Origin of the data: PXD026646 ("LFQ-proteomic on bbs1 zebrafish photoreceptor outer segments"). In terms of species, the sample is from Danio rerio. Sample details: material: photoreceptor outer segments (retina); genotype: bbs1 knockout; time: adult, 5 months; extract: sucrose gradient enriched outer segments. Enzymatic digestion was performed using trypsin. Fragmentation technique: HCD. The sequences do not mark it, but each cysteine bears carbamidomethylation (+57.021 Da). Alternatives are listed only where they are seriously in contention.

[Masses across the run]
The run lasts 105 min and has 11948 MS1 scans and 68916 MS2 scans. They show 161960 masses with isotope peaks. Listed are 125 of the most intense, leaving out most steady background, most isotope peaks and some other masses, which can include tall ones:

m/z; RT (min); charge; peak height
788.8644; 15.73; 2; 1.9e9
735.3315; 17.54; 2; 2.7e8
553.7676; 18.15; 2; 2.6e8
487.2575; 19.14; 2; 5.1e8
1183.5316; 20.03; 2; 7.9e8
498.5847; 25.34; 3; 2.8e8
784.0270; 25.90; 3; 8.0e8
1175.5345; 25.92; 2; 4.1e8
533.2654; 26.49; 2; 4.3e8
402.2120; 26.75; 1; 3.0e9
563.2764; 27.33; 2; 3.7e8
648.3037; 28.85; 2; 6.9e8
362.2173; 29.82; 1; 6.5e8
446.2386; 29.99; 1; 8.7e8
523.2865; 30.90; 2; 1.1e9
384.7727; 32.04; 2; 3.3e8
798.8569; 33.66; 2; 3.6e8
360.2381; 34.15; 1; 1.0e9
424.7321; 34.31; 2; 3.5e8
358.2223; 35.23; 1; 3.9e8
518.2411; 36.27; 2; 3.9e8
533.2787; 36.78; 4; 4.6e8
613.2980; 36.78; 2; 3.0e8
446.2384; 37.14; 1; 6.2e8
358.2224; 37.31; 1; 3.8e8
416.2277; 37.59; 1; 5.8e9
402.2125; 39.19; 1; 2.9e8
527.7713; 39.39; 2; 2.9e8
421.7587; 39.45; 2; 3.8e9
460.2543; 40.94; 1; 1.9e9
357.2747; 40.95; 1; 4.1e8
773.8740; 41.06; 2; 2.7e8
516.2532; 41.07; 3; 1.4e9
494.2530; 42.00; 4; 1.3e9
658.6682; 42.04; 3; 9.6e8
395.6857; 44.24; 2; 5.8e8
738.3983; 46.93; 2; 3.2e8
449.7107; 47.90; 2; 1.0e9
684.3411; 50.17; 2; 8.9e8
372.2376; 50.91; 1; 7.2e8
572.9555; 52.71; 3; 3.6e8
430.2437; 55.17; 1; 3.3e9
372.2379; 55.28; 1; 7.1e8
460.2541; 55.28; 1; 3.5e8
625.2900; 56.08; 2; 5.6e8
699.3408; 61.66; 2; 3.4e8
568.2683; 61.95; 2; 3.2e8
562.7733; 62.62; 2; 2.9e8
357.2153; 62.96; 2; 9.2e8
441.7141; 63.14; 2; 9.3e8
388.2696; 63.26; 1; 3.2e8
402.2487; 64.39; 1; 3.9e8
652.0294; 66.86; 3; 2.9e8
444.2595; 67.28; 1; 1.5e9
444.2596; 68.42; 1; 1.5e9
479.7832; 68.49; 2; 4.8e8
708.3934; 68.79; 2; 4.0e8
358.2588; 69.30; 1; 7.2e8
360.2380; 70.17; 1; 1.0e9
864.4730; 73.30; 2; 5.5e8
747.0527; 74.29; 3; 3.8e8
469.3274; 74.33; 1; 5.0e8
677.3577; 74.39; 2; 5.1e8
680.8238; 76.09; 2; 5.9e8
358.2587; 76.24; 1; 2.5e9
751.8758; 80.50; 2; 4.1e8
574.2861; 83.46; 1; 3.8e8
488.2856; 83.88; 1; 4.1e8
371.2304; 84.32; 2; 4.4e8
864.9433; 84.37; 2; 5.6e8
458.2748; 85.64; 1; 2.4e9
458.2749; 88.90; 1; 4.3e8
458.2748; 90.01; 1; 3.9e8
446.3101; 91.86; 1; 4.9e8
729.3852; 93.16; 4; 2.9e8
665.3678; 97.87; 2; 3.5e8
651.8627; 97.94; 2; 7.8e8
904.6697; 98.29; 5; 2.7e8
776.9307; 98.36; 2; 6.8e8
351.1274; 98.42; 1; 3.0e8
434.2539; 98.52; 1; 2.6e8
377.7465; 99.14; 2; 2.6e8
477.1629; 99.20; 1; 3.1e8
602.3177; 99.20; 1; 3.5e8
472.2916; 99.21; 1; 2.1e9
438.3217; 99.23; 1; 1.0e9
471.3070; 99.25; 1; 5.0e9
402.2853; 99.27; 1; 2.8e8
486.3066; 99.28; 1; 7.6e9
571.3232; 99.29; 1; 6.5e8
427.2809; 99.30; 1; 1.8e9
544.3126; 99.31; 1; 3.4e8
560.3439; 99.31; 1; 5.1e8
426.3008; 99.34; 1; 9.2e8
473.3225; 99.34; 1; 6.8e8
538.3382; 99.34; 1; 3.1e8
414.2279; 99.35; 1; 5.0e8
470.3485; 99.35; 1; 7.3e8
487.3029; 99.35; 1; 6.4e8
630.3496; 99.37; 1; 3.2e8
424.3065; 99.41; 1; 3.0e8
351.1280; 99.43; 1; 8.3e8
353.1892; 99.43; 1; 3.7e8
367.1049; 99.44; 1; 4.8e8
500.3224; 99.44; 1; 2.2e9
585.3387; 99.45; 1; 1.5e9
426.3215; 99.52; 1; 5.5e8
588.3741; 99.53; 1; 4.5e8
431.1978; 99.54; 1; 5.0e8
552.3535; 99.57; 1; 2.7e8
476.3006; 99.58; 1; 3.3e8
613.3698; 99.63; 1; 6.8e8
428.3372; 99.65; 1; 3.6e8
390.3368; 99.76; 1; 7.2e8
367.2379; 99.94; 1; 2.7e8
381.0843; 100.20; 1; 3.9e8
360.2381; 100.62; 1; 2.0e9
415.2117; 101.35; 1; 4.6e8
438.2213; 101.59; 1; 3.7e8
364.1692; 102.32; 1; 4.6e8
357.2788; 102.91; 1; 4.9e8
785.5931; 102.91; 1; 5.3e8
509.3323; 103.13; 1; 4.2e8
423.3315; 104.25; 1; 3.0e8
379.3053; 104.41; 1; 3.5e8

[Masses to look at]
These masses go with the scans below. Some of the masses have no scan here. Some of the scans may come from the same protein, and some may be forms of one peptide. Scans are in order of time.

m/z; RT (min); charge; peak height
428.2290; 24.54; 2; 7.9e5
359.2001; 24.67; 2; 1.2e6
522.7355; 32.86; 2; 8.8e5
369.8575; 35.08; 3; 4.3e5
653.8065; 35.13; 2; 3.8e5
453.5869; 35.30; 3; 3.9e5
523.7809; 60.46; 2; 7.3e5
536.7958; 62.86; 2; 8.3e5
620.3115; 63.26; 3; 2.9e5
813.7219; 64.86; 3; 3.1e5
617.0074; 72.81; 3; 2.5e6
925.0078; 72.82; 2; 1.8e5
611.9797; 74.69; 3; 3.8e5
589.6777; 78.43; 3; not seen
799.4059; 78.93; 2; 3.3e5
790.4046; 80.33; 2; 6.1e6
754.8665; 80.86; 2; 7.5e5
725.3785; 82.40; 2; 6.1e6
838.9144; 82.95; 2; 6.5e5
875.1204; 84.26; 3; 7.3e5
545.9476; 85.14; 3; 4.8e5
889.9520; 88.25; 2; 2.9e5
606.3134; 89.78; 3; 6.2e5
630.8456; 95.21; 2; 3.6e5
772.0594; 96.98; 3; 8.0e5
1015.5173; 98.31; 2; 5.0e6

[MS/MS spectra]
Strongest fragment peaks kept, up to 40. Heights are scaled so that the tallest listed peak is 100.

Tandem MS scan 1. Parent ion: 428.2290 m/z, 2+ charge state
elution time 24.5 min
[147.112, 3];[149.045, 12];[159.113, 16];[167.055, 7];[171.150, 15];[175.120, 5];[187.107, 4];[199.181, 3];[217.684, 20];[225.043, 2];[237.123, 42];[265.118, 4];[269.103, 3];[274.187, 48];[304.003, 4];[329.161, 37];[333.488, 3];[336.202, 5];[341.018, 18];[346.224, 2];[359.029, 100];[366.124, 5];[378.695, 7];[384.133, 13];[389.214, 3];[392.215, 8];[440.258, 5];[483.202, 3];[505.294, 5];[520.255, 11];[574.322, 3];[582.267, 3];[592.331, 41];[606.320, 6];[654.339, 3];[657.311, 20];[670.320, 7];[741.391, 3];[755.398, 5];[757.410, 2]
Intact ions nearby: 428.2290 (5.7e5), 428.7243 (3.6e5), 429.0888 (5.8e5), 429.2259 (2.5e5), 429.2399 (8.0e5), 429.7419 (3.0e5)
Annotated peaks:
175.12,y1 +R
274.19,y2 +V
389.21,y3 +D
520.26,y4 +M
657.31,y5 +H
329.16,y5++
378.70,y6++ +V
336.20,b3 +VVH
582.27,b5 +MD
171.15,a2
384.13,int HMD
483.20,int VHMD
Top hit: VVHMDVR (0.99)

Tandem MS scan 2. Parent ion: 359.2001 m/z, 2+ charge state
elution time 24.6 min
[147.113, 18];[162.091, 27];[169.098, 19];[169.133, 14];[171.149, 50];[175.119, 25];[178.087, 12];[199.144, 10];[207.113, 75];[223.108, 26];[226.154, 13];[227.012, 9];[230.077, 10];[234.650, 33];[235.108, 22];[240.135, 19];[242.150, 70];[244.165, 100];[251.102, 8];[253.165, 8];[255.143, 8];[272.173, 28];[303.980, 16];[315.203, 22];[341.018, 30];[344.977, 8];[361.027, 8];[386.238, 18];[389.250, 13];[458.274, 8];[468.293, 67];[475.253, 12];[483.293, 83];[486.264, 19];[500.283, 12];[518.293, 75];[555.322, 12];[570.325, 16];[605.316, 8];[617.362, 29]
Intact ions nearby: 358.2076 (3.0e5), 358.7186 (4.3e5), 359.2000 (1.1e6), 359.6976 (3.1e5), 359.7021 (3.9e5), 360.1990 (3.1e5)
Annotated peaks:
147.11,y1 +K
244.17,y2 +P
315.20,y3 +A
483.29,y5 +AP
242.15,y5++
570.33,y6 +S
235.11,b2 +FS
226.15,y2-H2O
207.11,a2
240.14,int APA
Top hit: FSAPAPK (0.85) / FSPAAPK (0.10)

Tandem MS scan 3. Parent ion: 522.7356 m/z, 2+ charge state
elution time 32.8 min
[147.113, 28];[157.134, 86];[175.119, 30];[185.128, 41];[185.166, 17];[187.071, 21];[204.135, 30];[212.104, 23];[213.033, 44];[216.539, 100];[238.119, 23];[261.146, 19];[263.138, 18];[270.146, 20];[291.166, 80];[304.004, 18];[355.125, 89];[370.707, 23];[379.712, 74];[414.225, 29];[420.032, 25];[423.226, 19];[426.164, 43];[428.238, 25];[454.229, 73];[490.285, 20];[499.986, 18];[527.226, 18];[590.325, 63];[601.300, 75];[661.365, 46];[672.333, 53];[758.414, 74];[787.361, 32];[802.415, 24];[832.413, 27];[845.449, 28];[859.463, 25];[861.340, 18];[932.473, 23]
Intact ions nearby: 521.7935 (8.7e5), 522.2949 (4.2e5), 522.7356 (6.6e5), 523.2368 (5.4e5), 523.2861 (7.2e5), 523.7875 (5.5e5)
Annotated peaks:
147.11,y1 +K
204.14,y2 +G
291.17,y3 +S
454.23,y4 +Y
601.30,y5 +F
672.33,y6 +A
787.36,y7 +D
187.07,b2 +EG
355.13,b4-H2O
426.16,b5-H2O
Top hit: EGADAFYSGK (0.99)
Apparently also in the isolation window: LSSPATLNSR (2+, m/z 523.29): y1 175.12, y5 590.33, y6 661.37, y7 758.41, y8 845.45, y9 932.47

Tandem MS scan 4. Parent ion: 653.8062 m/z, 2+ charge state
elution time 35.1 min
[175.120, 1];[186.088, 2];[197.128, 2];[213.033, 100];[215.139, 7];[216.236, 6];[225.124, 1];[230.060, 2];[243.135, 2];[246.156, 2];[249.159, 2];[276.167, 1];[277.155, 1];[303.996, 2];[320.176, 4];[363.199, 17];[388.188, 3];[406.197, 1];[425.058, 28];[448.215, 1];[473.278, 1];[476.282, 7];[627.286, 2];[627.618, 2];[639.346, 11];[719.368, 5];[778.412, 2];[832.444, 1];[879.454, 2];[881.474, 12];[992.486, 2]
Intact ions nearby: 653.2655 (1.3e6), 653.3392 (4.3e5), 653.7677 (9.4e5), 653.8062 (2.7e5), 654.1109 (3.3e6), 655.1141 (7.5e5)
Annotated peaks:
175.12,y1 +R
246.16,y2 +A
448.22,y4 +SD
719.37,y7 +SAI
832.44,y8 +I
992.49,y9 +C
Top hit: EGQCISAISDAR (0.90)

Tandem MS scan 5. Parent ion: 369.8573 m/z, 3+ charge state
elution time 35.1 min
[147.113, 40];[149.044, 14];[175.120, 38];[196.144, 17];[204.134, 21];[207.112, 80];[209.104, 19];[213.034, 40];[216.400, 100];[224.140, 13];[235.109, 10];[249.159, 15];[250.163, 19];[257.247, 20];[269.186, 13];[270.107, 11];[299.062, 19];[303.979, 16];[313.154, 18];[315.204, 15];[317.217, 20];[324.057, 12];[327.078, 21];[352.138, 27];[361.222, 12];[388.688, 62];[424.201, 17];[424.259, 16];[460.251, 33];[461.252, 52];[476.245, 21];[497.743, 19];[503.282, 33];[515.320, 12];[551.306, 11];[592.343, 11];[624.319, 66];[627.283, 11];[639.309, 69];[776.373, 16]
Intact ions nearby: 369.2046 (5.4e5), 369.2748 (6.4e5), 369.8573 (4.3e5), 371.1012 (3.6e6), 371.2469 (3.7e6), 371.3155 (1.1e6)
Annotated peaks:
175.12,y1 +R
361.22,y3 +VS
476.25,y4 +D
639.31,y5 +Y
776.37,y6 +H
388.69,y6++
424.20,y7++ +A
497.74,y8++ +F
Top hit: IFAHYDVSR (0.99)

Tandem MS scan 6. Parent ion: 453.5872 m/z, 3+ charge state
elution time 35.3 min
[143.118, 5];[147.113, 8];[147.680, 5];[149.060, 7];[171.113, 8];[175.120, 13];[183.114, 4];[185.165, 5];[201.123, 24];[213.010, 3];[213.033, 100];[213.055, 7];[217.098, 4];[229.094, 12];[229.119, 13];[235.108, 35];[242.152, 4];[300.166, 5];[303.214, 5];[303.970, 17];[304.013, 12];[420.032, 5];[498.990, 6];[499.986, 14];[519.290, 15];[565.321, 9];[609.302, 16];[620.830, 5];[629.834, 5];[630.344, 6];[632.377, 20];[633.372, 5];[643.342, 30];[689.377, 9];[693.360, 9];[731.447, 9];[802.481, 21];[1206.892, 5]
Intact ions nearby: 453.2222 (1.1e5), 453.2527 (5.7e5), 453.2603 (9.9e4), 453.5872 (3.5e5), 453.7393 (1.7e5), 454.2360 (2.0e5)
Annotated peaks:
147.11,y1 +K
303.21,y2 +R
519.29,y4 +TD
632.38,y5 +L
731.45,y6 +V
802.48,y7 +A
565.32,y11++
629.83,y12++ +E
229.12,b2 +VE
620.83,y12-H2O++
609.30,b7-H2O
201.12,a2
229.09,int NGG
Top hit: VENGGVAVLTDRK picked at isotope +1 (0.99)

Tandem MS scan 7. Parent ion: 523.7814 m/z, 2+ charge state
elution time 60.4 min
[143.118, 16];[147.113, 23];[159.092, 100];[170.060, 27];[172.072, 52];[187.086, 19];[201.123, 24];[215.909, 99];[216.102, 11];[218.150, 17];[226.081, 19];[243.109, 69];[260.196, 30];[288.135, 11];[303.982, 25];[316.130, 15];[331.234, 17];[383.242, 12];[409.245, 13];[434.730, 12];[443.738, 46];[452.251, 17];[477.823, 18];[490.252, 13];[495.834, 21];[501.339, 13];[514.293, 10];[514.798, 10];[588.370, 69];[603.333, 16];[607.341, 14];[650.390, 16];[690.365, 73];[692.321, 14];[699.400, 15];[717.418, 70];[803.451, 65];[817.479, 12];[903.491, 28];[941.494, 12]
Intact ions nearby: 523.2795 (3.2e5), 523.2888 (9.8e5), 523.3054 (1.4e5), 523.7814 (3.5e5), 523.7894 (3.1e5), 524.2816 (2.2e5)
Annotated peaks:
147.11,y1 +K
260.20,y2 +L
490.25,y4 +DD
603.33,y5 +L
690.37,y6 +S
803.45,y7 +L
172.07,b2 +NG
243.11,b3 +A
226.08,b3-NH3
Top hit: NGALSLDDLK picked at isotope +1 (0.99)

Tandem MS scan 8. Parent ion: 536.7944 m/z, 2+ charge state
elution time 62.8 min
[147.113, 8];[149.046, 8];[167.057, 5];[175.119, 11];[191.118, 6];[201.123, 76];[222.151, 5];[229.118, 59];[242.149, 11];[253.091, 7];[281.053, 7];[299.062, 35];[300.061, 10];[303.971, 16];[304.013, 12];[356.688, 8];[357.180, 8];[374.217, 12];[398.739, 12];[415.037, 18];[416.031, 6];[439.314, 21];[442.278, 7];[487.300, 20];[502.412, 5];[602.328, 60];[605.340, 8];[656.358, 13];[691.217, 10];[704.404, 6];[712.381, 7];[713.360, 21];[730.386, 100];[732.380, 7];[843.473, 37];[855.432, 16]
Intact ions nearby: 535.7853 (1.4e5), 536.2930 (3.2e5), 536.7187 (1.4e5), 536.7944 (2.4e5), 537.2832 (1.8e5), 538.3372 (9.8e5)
Annotated peaks:
175.12,y1 +R
374.22,y3 +QA
487.30,y4 +I
602.33,y5 +D
730.39,y6 +Q
843.47,y7 +I
229.12,b2 +DL
712.38,y6-H2O
713.36,y6-NH3
356.69,y6-H2O++
357.18,y6-NH3++
201.12,a2
242.15,int IQ
Top hit: DLIQDIQAR picked at isotope +1 (0.99)

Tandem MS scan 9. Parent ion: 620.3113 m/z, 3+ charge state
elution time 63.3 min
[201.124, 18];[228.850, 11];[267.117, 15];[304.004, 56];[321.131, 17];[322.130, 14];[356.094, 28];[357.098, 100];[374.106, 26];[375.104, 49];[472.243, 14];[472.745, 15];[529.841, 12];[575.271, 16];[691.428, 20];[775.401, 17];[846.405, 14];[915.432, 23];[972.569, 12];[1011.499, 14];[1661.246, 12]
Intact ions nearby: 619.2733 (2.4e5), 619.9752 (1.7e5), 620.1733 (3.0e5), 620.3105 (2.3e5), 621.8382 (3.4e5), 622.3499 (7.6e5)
Annotated peaks:
575.27,y5
775.40,y7 +SI
472.24,y9++ +PA
915.43,b8
472.75,y9++ isotope
Top hit: LMHEFGLSPASIQGDQK picked at isotope +1 (0.60)

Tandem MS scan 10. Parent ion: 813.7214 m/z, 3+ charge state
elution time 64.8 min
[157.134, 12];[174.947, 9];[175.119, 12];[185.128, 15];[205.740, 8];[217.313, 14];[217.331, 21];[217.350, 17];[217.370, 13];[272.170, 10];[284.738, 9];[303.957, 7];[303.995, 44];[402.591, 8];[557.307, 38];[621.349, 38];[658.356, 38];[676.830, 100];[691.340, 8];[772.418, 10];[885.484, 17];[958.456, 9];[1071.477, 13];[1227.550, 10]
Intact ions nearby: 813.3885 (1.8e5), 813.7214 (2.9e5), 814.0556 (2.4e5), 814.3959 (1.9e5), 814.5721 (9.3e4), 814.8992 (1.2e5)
Annotated peaks:
175.12,y1 +R
557.31,y5
658.36,y6 +T
885.48,y8 +NI
185.13,b2 +AL
1227.55,b12
157.13,a2
Top hit: ALITDSGTHEDSYYNITPAVDR picked at isotope +1 (0.90)

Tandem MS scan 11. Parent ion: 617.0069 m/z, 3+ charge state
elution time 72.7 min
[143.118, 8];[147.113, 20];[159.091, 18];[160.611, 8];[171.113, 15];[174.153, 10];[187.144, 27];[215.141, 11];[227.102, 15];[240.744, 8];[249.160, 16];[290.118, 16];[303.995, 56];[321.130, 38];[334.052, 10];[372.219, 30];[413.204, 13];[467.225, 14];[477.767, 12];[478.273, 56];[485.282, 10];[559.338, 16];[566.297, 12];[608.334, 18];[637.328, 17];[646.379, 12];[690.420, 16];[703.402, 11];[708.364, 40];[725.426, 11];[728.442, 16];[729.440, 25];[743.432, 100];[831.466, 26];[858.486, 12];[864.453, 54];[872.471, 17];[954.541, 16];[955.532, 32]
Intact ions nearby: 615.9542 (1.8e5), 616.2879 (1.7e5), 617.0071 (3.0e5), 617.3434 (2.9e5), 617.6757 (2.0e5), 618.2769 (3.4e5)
Annotated peaks:
147.11,y1 +K
559.34,y5
646.38,y6 +S
743.43,y7 +P
372.22,y7++
872.47,y8 +E
467.23,b4
566.30,b5 +V
637.33,b6 +A
708.36,b7 +A
864.45,b9 +VG
725.43,y7-H2O
413.20,int EPSV
Top hit: TDHIVAAVGLEPSVELAK (0.99)

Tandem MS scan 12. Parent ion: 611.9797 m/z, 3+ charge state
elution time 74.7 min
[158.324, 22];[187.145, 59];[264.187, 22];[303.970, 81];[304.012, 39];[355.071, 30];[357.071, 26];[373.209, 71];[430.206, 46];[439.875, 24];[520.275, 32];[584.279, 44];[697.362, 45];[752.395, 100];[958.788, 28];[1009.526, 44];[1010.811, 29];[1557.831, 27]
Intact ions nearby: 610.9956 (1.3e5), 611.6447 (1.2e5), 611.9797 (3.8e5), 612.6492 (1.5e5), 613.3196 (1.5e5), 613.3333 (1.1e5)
Annotated peaks:
373.21,y3 +PEK
520.28,y4 +F
430.21,b4
584.28,b6 +PG
697.36,b7 +L
Top hit: RSADPGLEVM(+15.99)QLFPEK picked at isotope +1 (0.90)

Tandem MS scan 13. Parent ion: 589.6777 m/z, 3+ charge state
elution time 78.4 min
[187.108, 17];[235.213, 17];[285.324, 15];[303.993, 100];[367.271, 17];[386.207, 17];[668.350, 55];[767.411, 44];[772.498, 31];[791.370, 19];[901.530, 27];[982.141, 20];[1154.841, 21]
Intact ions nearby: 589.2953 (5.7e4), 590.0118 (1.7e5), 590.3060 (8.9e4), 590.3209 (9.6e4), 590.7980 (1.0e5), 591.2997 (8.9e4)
Annotated peaks:
772.50,y7
901.53,y8 +E
668.35,b6
767.41,b7 +V
Top hit: HVVFGQVVEGLDVIKK (0.90)

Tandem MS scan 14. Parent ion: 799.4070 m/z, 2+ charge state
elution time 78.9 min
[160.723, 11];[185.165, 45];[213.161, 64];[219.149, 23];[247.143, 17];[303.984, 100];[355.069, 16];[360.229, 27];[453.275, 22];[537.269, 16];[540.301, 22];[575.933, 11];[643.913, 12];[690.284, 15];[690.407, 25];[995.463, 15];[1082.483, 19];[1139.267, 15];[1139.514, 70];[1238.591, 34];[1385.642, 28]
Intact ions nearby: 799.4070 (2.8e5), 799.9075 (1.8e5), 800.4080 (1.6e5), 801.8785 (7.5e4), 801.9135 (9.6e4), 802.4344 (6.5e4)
Annotated peaks:
537.27,y4
995.46,y8
1082.48,y9 +S
1139.51,y10 +G
1238.59,y11 +V
1385.64,y12 +F
213.16,b2 +IV
360.23,b3 +F
185.17,a2
219.15,int VF-CO
247.14,int VF
Top hit: IVFVGSNNMVNFEK (0.90)

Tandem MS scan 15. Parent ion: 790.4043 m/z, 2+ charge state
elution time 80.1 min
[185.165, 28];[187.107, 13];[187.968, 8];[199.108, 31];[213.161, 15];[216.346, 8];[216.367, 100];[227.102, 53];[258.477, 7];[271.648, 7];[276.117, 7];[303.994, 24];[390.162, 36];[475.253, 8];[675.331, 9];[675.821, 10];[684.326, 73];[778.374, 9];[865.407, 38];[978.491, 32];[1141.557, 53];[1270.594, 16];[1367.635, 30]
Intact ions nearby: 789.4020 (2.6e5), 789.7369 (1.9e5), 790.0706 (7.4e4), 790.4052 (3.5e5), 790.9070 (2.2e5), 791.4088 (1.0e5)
Annotated peaks:
778.37,y6
865.41,y7 +S
978.49,y8 +L
1141.56,y9 +Y
1270.59,y10 +E
1367.64,y11 +P
684.33,y11++
213.16,b2 +VL
675.33,y11-H2O++
675.82,y11-NH3++
185.17,a2
199.11,int PE-CO
227.10,int PE
Top hit: VLPEYLSNWTTEK (0.99)

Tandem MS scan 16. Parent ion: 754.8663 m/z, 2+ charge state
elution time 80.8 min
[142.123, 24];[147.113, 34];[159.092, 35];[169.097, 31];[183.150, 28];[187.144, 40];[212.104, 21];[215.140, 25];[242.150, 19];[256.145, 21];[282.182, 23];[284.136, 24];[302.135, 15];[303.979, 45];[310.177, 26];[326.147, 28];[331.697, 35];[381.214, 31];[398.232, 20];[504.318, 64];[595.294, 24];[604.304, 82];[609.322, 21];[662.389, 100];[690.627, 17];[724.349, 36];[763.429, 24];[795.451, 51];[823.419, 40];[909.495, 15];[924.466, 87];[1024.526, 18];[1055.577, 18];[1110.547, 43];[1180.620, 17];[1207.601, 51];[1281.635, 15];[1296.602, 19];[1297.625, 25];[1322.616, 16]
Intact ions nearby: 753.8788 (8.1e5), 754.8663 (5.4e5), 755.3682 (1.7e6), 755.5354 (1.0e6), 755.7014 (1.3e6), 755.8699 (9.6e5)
Annotated peaks:
147.11,y1 +K
310.18,y2 +Y
609.32,y5 +LGE
724.35,y6 +D
823.42,y7 +V
924.47,y8 +T
1110.55,y9 +W
1207.60,y10 +P
604.30,y10++
1322.62,y11 +D
302.14,b3 +VSD
595.29,y10-H2O++
169.10,b2-H2O
159.09,imm. W
Top hit: VSDPWTVDLGEYK (0.99)

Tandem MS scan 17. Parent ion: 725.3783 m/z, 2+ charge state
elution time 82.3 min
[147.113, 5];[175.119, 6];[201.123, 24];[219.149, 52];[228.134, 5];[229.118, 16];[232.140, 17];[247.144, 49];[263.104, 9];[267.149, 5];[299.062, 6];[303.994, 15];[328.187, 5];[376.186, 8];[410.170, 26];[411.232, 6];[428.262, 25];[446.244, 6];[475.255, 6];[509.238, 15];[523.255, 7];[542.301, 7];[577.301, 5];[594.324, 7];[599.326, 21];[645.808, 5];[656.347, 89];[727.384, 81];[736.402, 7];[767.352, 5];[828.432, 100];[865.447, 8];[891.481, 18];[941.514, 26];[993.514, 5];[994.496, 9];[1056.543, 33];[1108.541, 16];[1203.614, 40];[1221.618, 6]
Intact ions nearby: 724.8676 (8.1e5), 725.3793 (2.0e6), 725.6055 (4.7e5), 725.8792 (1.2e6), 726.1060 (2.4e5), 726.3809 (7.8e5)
Annotated peaks:
175.12,y1 +R
232.14,y2 +G
428.26,y4 +PV
542.30,y5 +N
599.33,y6 +G
656.35,y7 +G
727.38,y8 +A
828.43,y9 +T
941.51,y10 +L
1056.54,y11 +D
1203.61,y12 +F
247.14,b2 +VF
509.24,b4 +FD
411.23,y4-NH3
219.15,a2
201.12,int DL-CO
229.12,int DL
263.10,int FD
376.19,int FDL
410.17,int FFD
523.26,int FFDL
Top hit: VFFDLTAGGNPVGR (0.99)

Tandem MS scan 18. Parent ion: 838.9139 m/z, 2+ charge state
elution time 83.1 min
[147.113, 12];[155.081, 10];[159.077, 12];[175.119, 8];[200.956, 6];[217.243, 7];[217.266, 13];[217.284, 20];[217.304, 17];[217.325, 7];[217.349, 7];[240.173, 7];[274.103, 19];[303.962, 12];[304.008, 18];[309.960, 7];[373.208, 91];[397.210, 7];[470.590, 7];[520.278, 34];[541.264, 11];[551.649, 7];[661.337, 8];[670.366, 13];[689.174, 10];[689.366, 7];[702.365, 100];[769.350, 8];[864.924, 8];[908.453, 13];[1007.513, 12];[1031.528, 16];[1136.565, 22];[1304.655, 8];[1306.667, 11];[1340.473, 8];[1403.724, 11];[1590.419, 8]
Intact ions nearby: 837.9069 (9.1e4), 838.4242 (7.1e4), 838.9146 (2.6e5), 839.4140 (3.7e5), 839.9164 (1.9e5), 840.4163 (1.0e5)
Annotated peaks:
147.11,y1 +K
373.21,y3 +PE
520.28,y4 +F
908.45,y7 +M(+15.99)QL
1007.51,y8 +V
1136.57,y9 +E
1306.67,y11 +GL
1403.72,y12 +P
702.37,y12++
159.08,b2 +SA
274.10,b3 +D
541.26,b6 +PGL
670.37,y12-CH4SO++
155.08,int PG
397.21,int PGLE
Top hit: SADPGLEVM(+15.99)QLFPEK (0.99)

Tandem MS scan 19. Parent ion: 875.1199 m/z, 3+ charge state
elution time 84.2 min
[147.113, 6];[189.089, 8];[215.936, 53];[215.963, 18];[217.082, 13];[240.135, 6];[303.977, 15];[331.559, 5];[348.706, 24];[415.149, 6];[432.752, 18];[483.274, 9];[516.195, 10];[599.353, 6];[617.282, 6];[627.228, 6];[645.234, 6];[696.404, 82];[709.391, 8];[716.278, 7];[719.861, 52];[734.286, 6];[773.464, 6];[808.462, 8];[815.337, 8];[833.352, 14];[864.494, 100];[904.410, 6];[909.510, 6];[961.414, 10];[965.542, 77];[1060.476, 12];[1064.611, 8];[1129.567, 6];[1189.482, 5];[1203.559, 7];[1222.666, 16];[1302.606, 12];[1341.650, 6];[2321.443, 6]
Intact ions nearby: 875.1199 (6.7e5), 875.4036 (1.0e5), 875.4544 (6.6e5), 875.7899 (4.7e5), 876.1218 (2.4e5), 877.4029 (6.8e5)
Annotated peaks:
147.11,y1 +K
599.35,y5
696.40,y6 +P
348.71,y6++
864.49,y8 +PA
432.75,y8++
965.54,y9 +T
483.27,y9++
1064.61,y10 +V
217.08,b2 +SE
734.29,b7
833.35,b8 +V
961.41,b10 +AG
1060.48,b11 +V
1302.61,b13 +LE
415.15,b4-H2O
516.20,b5-H2O
645.23,b6-H2O
716.28,b7-H2O
815.34,b8-H2O
189.09,a2
Top hit: SESETEAVAGVLEVGTVTPAPPVQQK (0.99)

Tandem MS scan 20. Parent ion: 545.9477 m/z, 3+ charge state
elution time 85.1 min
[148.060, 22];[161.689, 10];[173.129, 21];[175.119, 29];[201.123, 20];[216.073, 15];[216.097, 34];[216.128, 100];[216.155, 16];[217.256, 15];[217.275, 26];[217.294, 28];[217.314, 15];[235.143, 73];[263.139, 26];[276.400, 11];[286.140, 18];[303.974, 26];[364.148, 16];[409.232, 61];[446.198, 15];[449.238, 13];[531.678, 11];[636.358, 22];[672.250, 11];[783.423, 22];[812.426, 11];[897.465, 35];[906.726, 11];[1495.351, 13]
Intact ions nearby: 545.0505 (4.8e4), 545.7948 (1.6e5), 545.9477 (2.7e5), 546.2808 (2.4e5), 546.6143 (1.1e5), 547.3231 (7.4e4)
Annotated peaks:
175.12,y1 +R
409.23,y3 +PH
636.36,y5 +NI
783.42,y6 +F
897.47,y7 +N
449.24,y7++
263.14,b2 +YV
235.14,a2
364.15,int FTD
Top hit: YVFTDINFNIPHR (0.99)

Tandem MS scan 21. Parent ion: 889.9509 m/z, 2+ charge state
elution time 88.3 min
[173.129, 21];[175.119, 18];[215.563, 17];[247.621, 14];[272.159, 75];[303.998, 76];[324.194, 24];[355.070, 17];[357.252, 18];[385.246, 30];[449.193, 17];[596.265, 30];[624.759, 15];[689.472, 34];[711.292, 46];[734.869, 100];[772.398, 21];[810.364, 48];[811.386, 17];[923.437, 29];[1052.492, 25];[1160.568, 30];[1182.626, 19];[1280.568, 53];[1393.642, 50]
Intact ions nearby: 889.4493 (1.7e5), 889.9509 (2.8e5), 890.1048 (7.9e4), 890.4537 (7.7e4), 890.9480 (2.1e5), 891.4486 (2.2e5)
Annotated peaks:
175.12,y1 +R
449.19,y3 +CN
596.27,y4 +F
711.29,y5 +D
810.36,y6 +V
923.44,y7 +L
1052.49,y8 +E
1280.57,y10 +NN
1393.64,y11 +L
272.16,b3 +TGI
385.25,b4 +I
1182.63,b11
357.25,a4
Top hit: TGIILNNELVDFCNR picked at isotope +1 (0.99)

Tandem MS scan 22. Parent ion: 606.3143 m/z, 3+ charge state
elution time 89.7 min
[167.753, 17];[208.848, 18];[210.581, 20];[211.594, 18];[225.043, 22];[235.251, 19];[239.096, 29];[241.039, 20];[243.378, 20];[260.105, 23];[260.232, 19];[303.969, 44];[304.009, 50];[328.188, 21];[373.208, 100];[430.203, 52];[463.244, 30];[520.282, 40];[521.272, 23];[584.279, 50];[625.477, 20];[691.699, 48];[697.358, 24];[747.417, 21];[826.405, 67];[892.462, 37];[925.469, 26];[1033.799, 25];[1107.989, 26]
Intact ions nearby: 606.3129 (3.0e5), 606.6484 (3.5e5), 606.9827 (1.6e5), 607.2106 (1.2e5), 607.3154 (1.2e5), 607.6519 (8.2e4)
Annotated peaks:
373.21,y3 +PEK
520.28,y4 +F
892.46,y7 +MQL
430.20,b4
584.28,b6 +PG
697.36,b7 +L
826.41,b8 +E
925.47,b9 +V
463.24,b9++
260.11,int MQ
Top hit: RSADPGLEVMQLFPEK (0.90)

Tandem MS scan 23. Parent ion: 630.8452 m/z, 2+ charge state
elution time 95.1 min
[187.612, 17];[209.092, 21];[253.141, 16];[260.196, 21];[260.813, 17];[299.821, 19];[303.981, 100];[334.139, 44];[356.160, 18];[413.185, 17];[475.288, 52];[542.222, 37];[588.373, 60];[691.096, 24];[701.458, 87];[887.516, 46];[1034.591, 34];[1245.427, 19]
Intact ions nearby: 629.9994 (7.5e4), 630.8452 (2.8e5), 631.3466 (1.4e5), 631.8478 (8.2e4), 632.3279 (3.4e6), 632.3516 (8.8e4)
Annotated peaks:
260.20,y2 +LK
475.29,y4 +SQ
588.37,y5 +L
701.46,y6 +I
887.52,y8 +GE
1034.59,y9 +F
209.09,b2-H2O
356.16,b3-H2O
413.19,b4-H2O
542.22,b5-H2O
334.14,int FGE
Top hit: EPFGEILSQLK (0.99)

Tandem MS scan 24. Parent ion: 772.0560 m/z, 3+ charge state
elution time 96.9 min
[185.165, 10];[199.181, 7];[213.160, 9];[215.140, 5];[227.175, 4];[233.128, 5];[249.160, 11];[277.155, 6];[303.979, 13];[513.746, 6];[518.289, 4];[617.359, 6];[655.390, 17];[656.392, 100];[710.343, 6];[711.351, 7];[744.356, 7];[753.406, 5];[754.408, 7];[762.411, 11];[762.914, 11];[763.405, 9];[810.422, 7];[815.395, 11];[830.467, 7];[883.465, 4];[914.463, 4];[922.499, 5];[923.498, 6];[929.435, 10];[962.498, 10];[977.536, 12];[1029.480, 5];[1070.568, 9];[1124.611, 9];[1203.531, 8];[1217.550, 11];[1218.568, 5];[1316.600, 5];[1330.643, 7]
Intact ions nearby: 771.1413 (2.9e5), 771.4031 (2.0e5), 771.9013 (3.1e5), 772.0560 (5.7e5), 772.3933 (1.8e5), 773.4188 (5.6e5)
Annotated peaks:
518.29,y5
617.36,y6 +V
830.47,y8 +NV
977.54,y9 +F
1124.61,y10 +F
815.40,b7
929.44,b8 +N
513.75,b9++ +P
Top hit: LGHNVMYNPYFFNVVNGISK picked at isotope +1 (0.90)

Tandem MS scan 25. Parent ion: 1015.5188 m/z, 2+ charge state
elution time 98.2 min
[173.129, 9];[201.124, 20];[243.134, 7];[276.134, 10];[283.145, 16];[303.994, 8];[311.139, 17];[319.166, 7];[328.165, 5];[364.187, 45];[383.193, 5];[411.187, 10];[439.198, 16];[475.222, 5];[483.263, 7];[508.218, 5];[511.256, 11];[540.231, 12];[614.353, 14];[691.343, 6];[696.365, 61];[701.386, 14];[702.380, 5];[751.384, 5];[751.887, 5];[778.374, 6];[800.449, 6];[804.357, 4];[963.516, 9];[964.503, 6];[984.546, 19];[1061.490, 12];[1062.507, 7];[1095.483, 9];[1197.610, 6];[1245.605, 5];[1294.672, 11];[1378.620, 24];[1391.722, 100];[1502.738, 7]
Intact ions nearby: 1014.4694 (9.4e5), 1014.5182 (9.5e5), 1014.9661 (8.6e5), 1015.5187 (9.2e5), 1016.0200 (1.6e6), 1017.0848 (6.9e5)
Annotated peaks:
614.35,y6
701.39,y7 +S
800.45,y8 +V
963.52,y9 +Y
1197.61,y11 +SF
1294.67,y12 +P
1391.72,y13 +P
696.37,y13++
201.12,b2 +SI
364.19,b3 +Y
511.26,b4 +F
751.38,y14-H2O++
751.89,y14-NH3++
173.13,a2
483.26,a4
276.13,int FQ
283.15,int YF-CO
311.14,int YF
439.20,int YFQ
691.34,int PPSFYV
Top hit: SIYFQPPSFYVSPADLAK (0.99)

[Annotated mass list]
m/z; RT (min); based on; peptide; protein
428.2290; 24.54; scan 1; VVHMDVR; aifm1
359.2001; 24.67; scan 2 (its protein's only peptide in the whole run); FSAPAPK; orc1 (rests on one peptide)
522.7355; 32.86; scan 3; EGADAFYSGK; ggt5b
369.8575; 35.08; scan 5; IFAHYDVSR; scgn
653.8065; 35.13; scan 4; EGQCISAISDAR; ggt5b
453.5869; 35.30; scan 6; VENGGVAVLTDRK picked at isotope +1; aifm1
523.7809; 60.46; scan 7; NGALSLDDLK picked at isotope +1; ggt5b
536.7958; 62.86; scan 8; DLIQDIQAR picked at isotope +1; ggt5b
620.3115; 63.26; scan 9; LMHEFGLSPASIQGDQK picked at isotope +1 (uncertain); ggt5b, if the peptide is right
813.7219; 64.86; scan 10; ALITDSGTHEDSYYNITPAVDR picked at isotope +1; ggt5b
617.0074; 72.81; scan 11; TDHIVAAVGLEPSVELAK; aifm1
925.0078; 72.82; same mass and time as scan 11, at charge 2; TDHIVAAVGLEPSVELAK; aifm1
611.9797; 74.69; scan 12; RSADPGLEVM(+15.99)QLFPEK picked at isotope +1; aifm1
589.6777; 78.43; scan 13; HVVFGQVVEGLDVIKK; ppiaa
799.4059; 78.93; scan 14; IVFVGSNNMVNFEK; ggt5b
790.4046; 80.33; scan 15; VLPEYLSNWTTEK; aifm1
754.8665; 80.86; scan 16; VSDPWTVDLGEYK; ggt5b
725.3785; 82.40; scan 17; VFFDLTAGGNPVGR; a variant or close relative of ppiaa
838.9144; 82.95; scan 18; SADPGLEVM(+15.99)QLFPEK; aifm1
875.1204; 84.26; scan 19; SESETEAVAGVLEVGTVTPAPPVQQK; aifm1
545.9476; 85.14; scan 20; YVFTDINFNIPHR; mrps22
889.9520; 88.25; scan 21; TGIILNNELVDFCNR picked at isotope +1; ggt5b
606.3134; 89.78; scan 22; RSADPGLEVMQLFPEK; aifm1
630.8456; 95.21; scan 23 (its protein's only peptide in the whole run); EPFGEILSQLK; naxe (rests on one peptide)
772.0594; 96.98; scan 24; LGHNVMYNPYFFNVVNGISK picked at isotope +1; ggt5b
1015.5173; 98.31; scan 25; SIYFQPPSFYVSPADLAK; aifm1

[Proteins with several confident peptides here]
- Scans 1, 6, 11, 12, 15, 18, 19, 22 and 25: 8 peptides of Apoptosis-inducing factor 1, mitochondrial (aifm1, A0A8M2BCB6). These scans cover residues 339-376, 459-474, 480-492, 528-545 and 667-692 of its 748 residues.
- Scans 3, 4, 7, 8, 10, 14, 16, 21 and 24: 9 peptides of Glutathione hydrolase 5 proenzyme (ggt5b, A0AA52K7H2). These scans cover residues 227-236, 240-258, 264-276, 356-377, 412-426, 488-501 and 514-545 of its 553 residues. Scan 9 may belong here too.
- Scans 13 and 17: 2 peptides of Peptidyl-prolyl cis-trans isomerase (ppiaa, A0A8M1PHT1) or of its close relatives.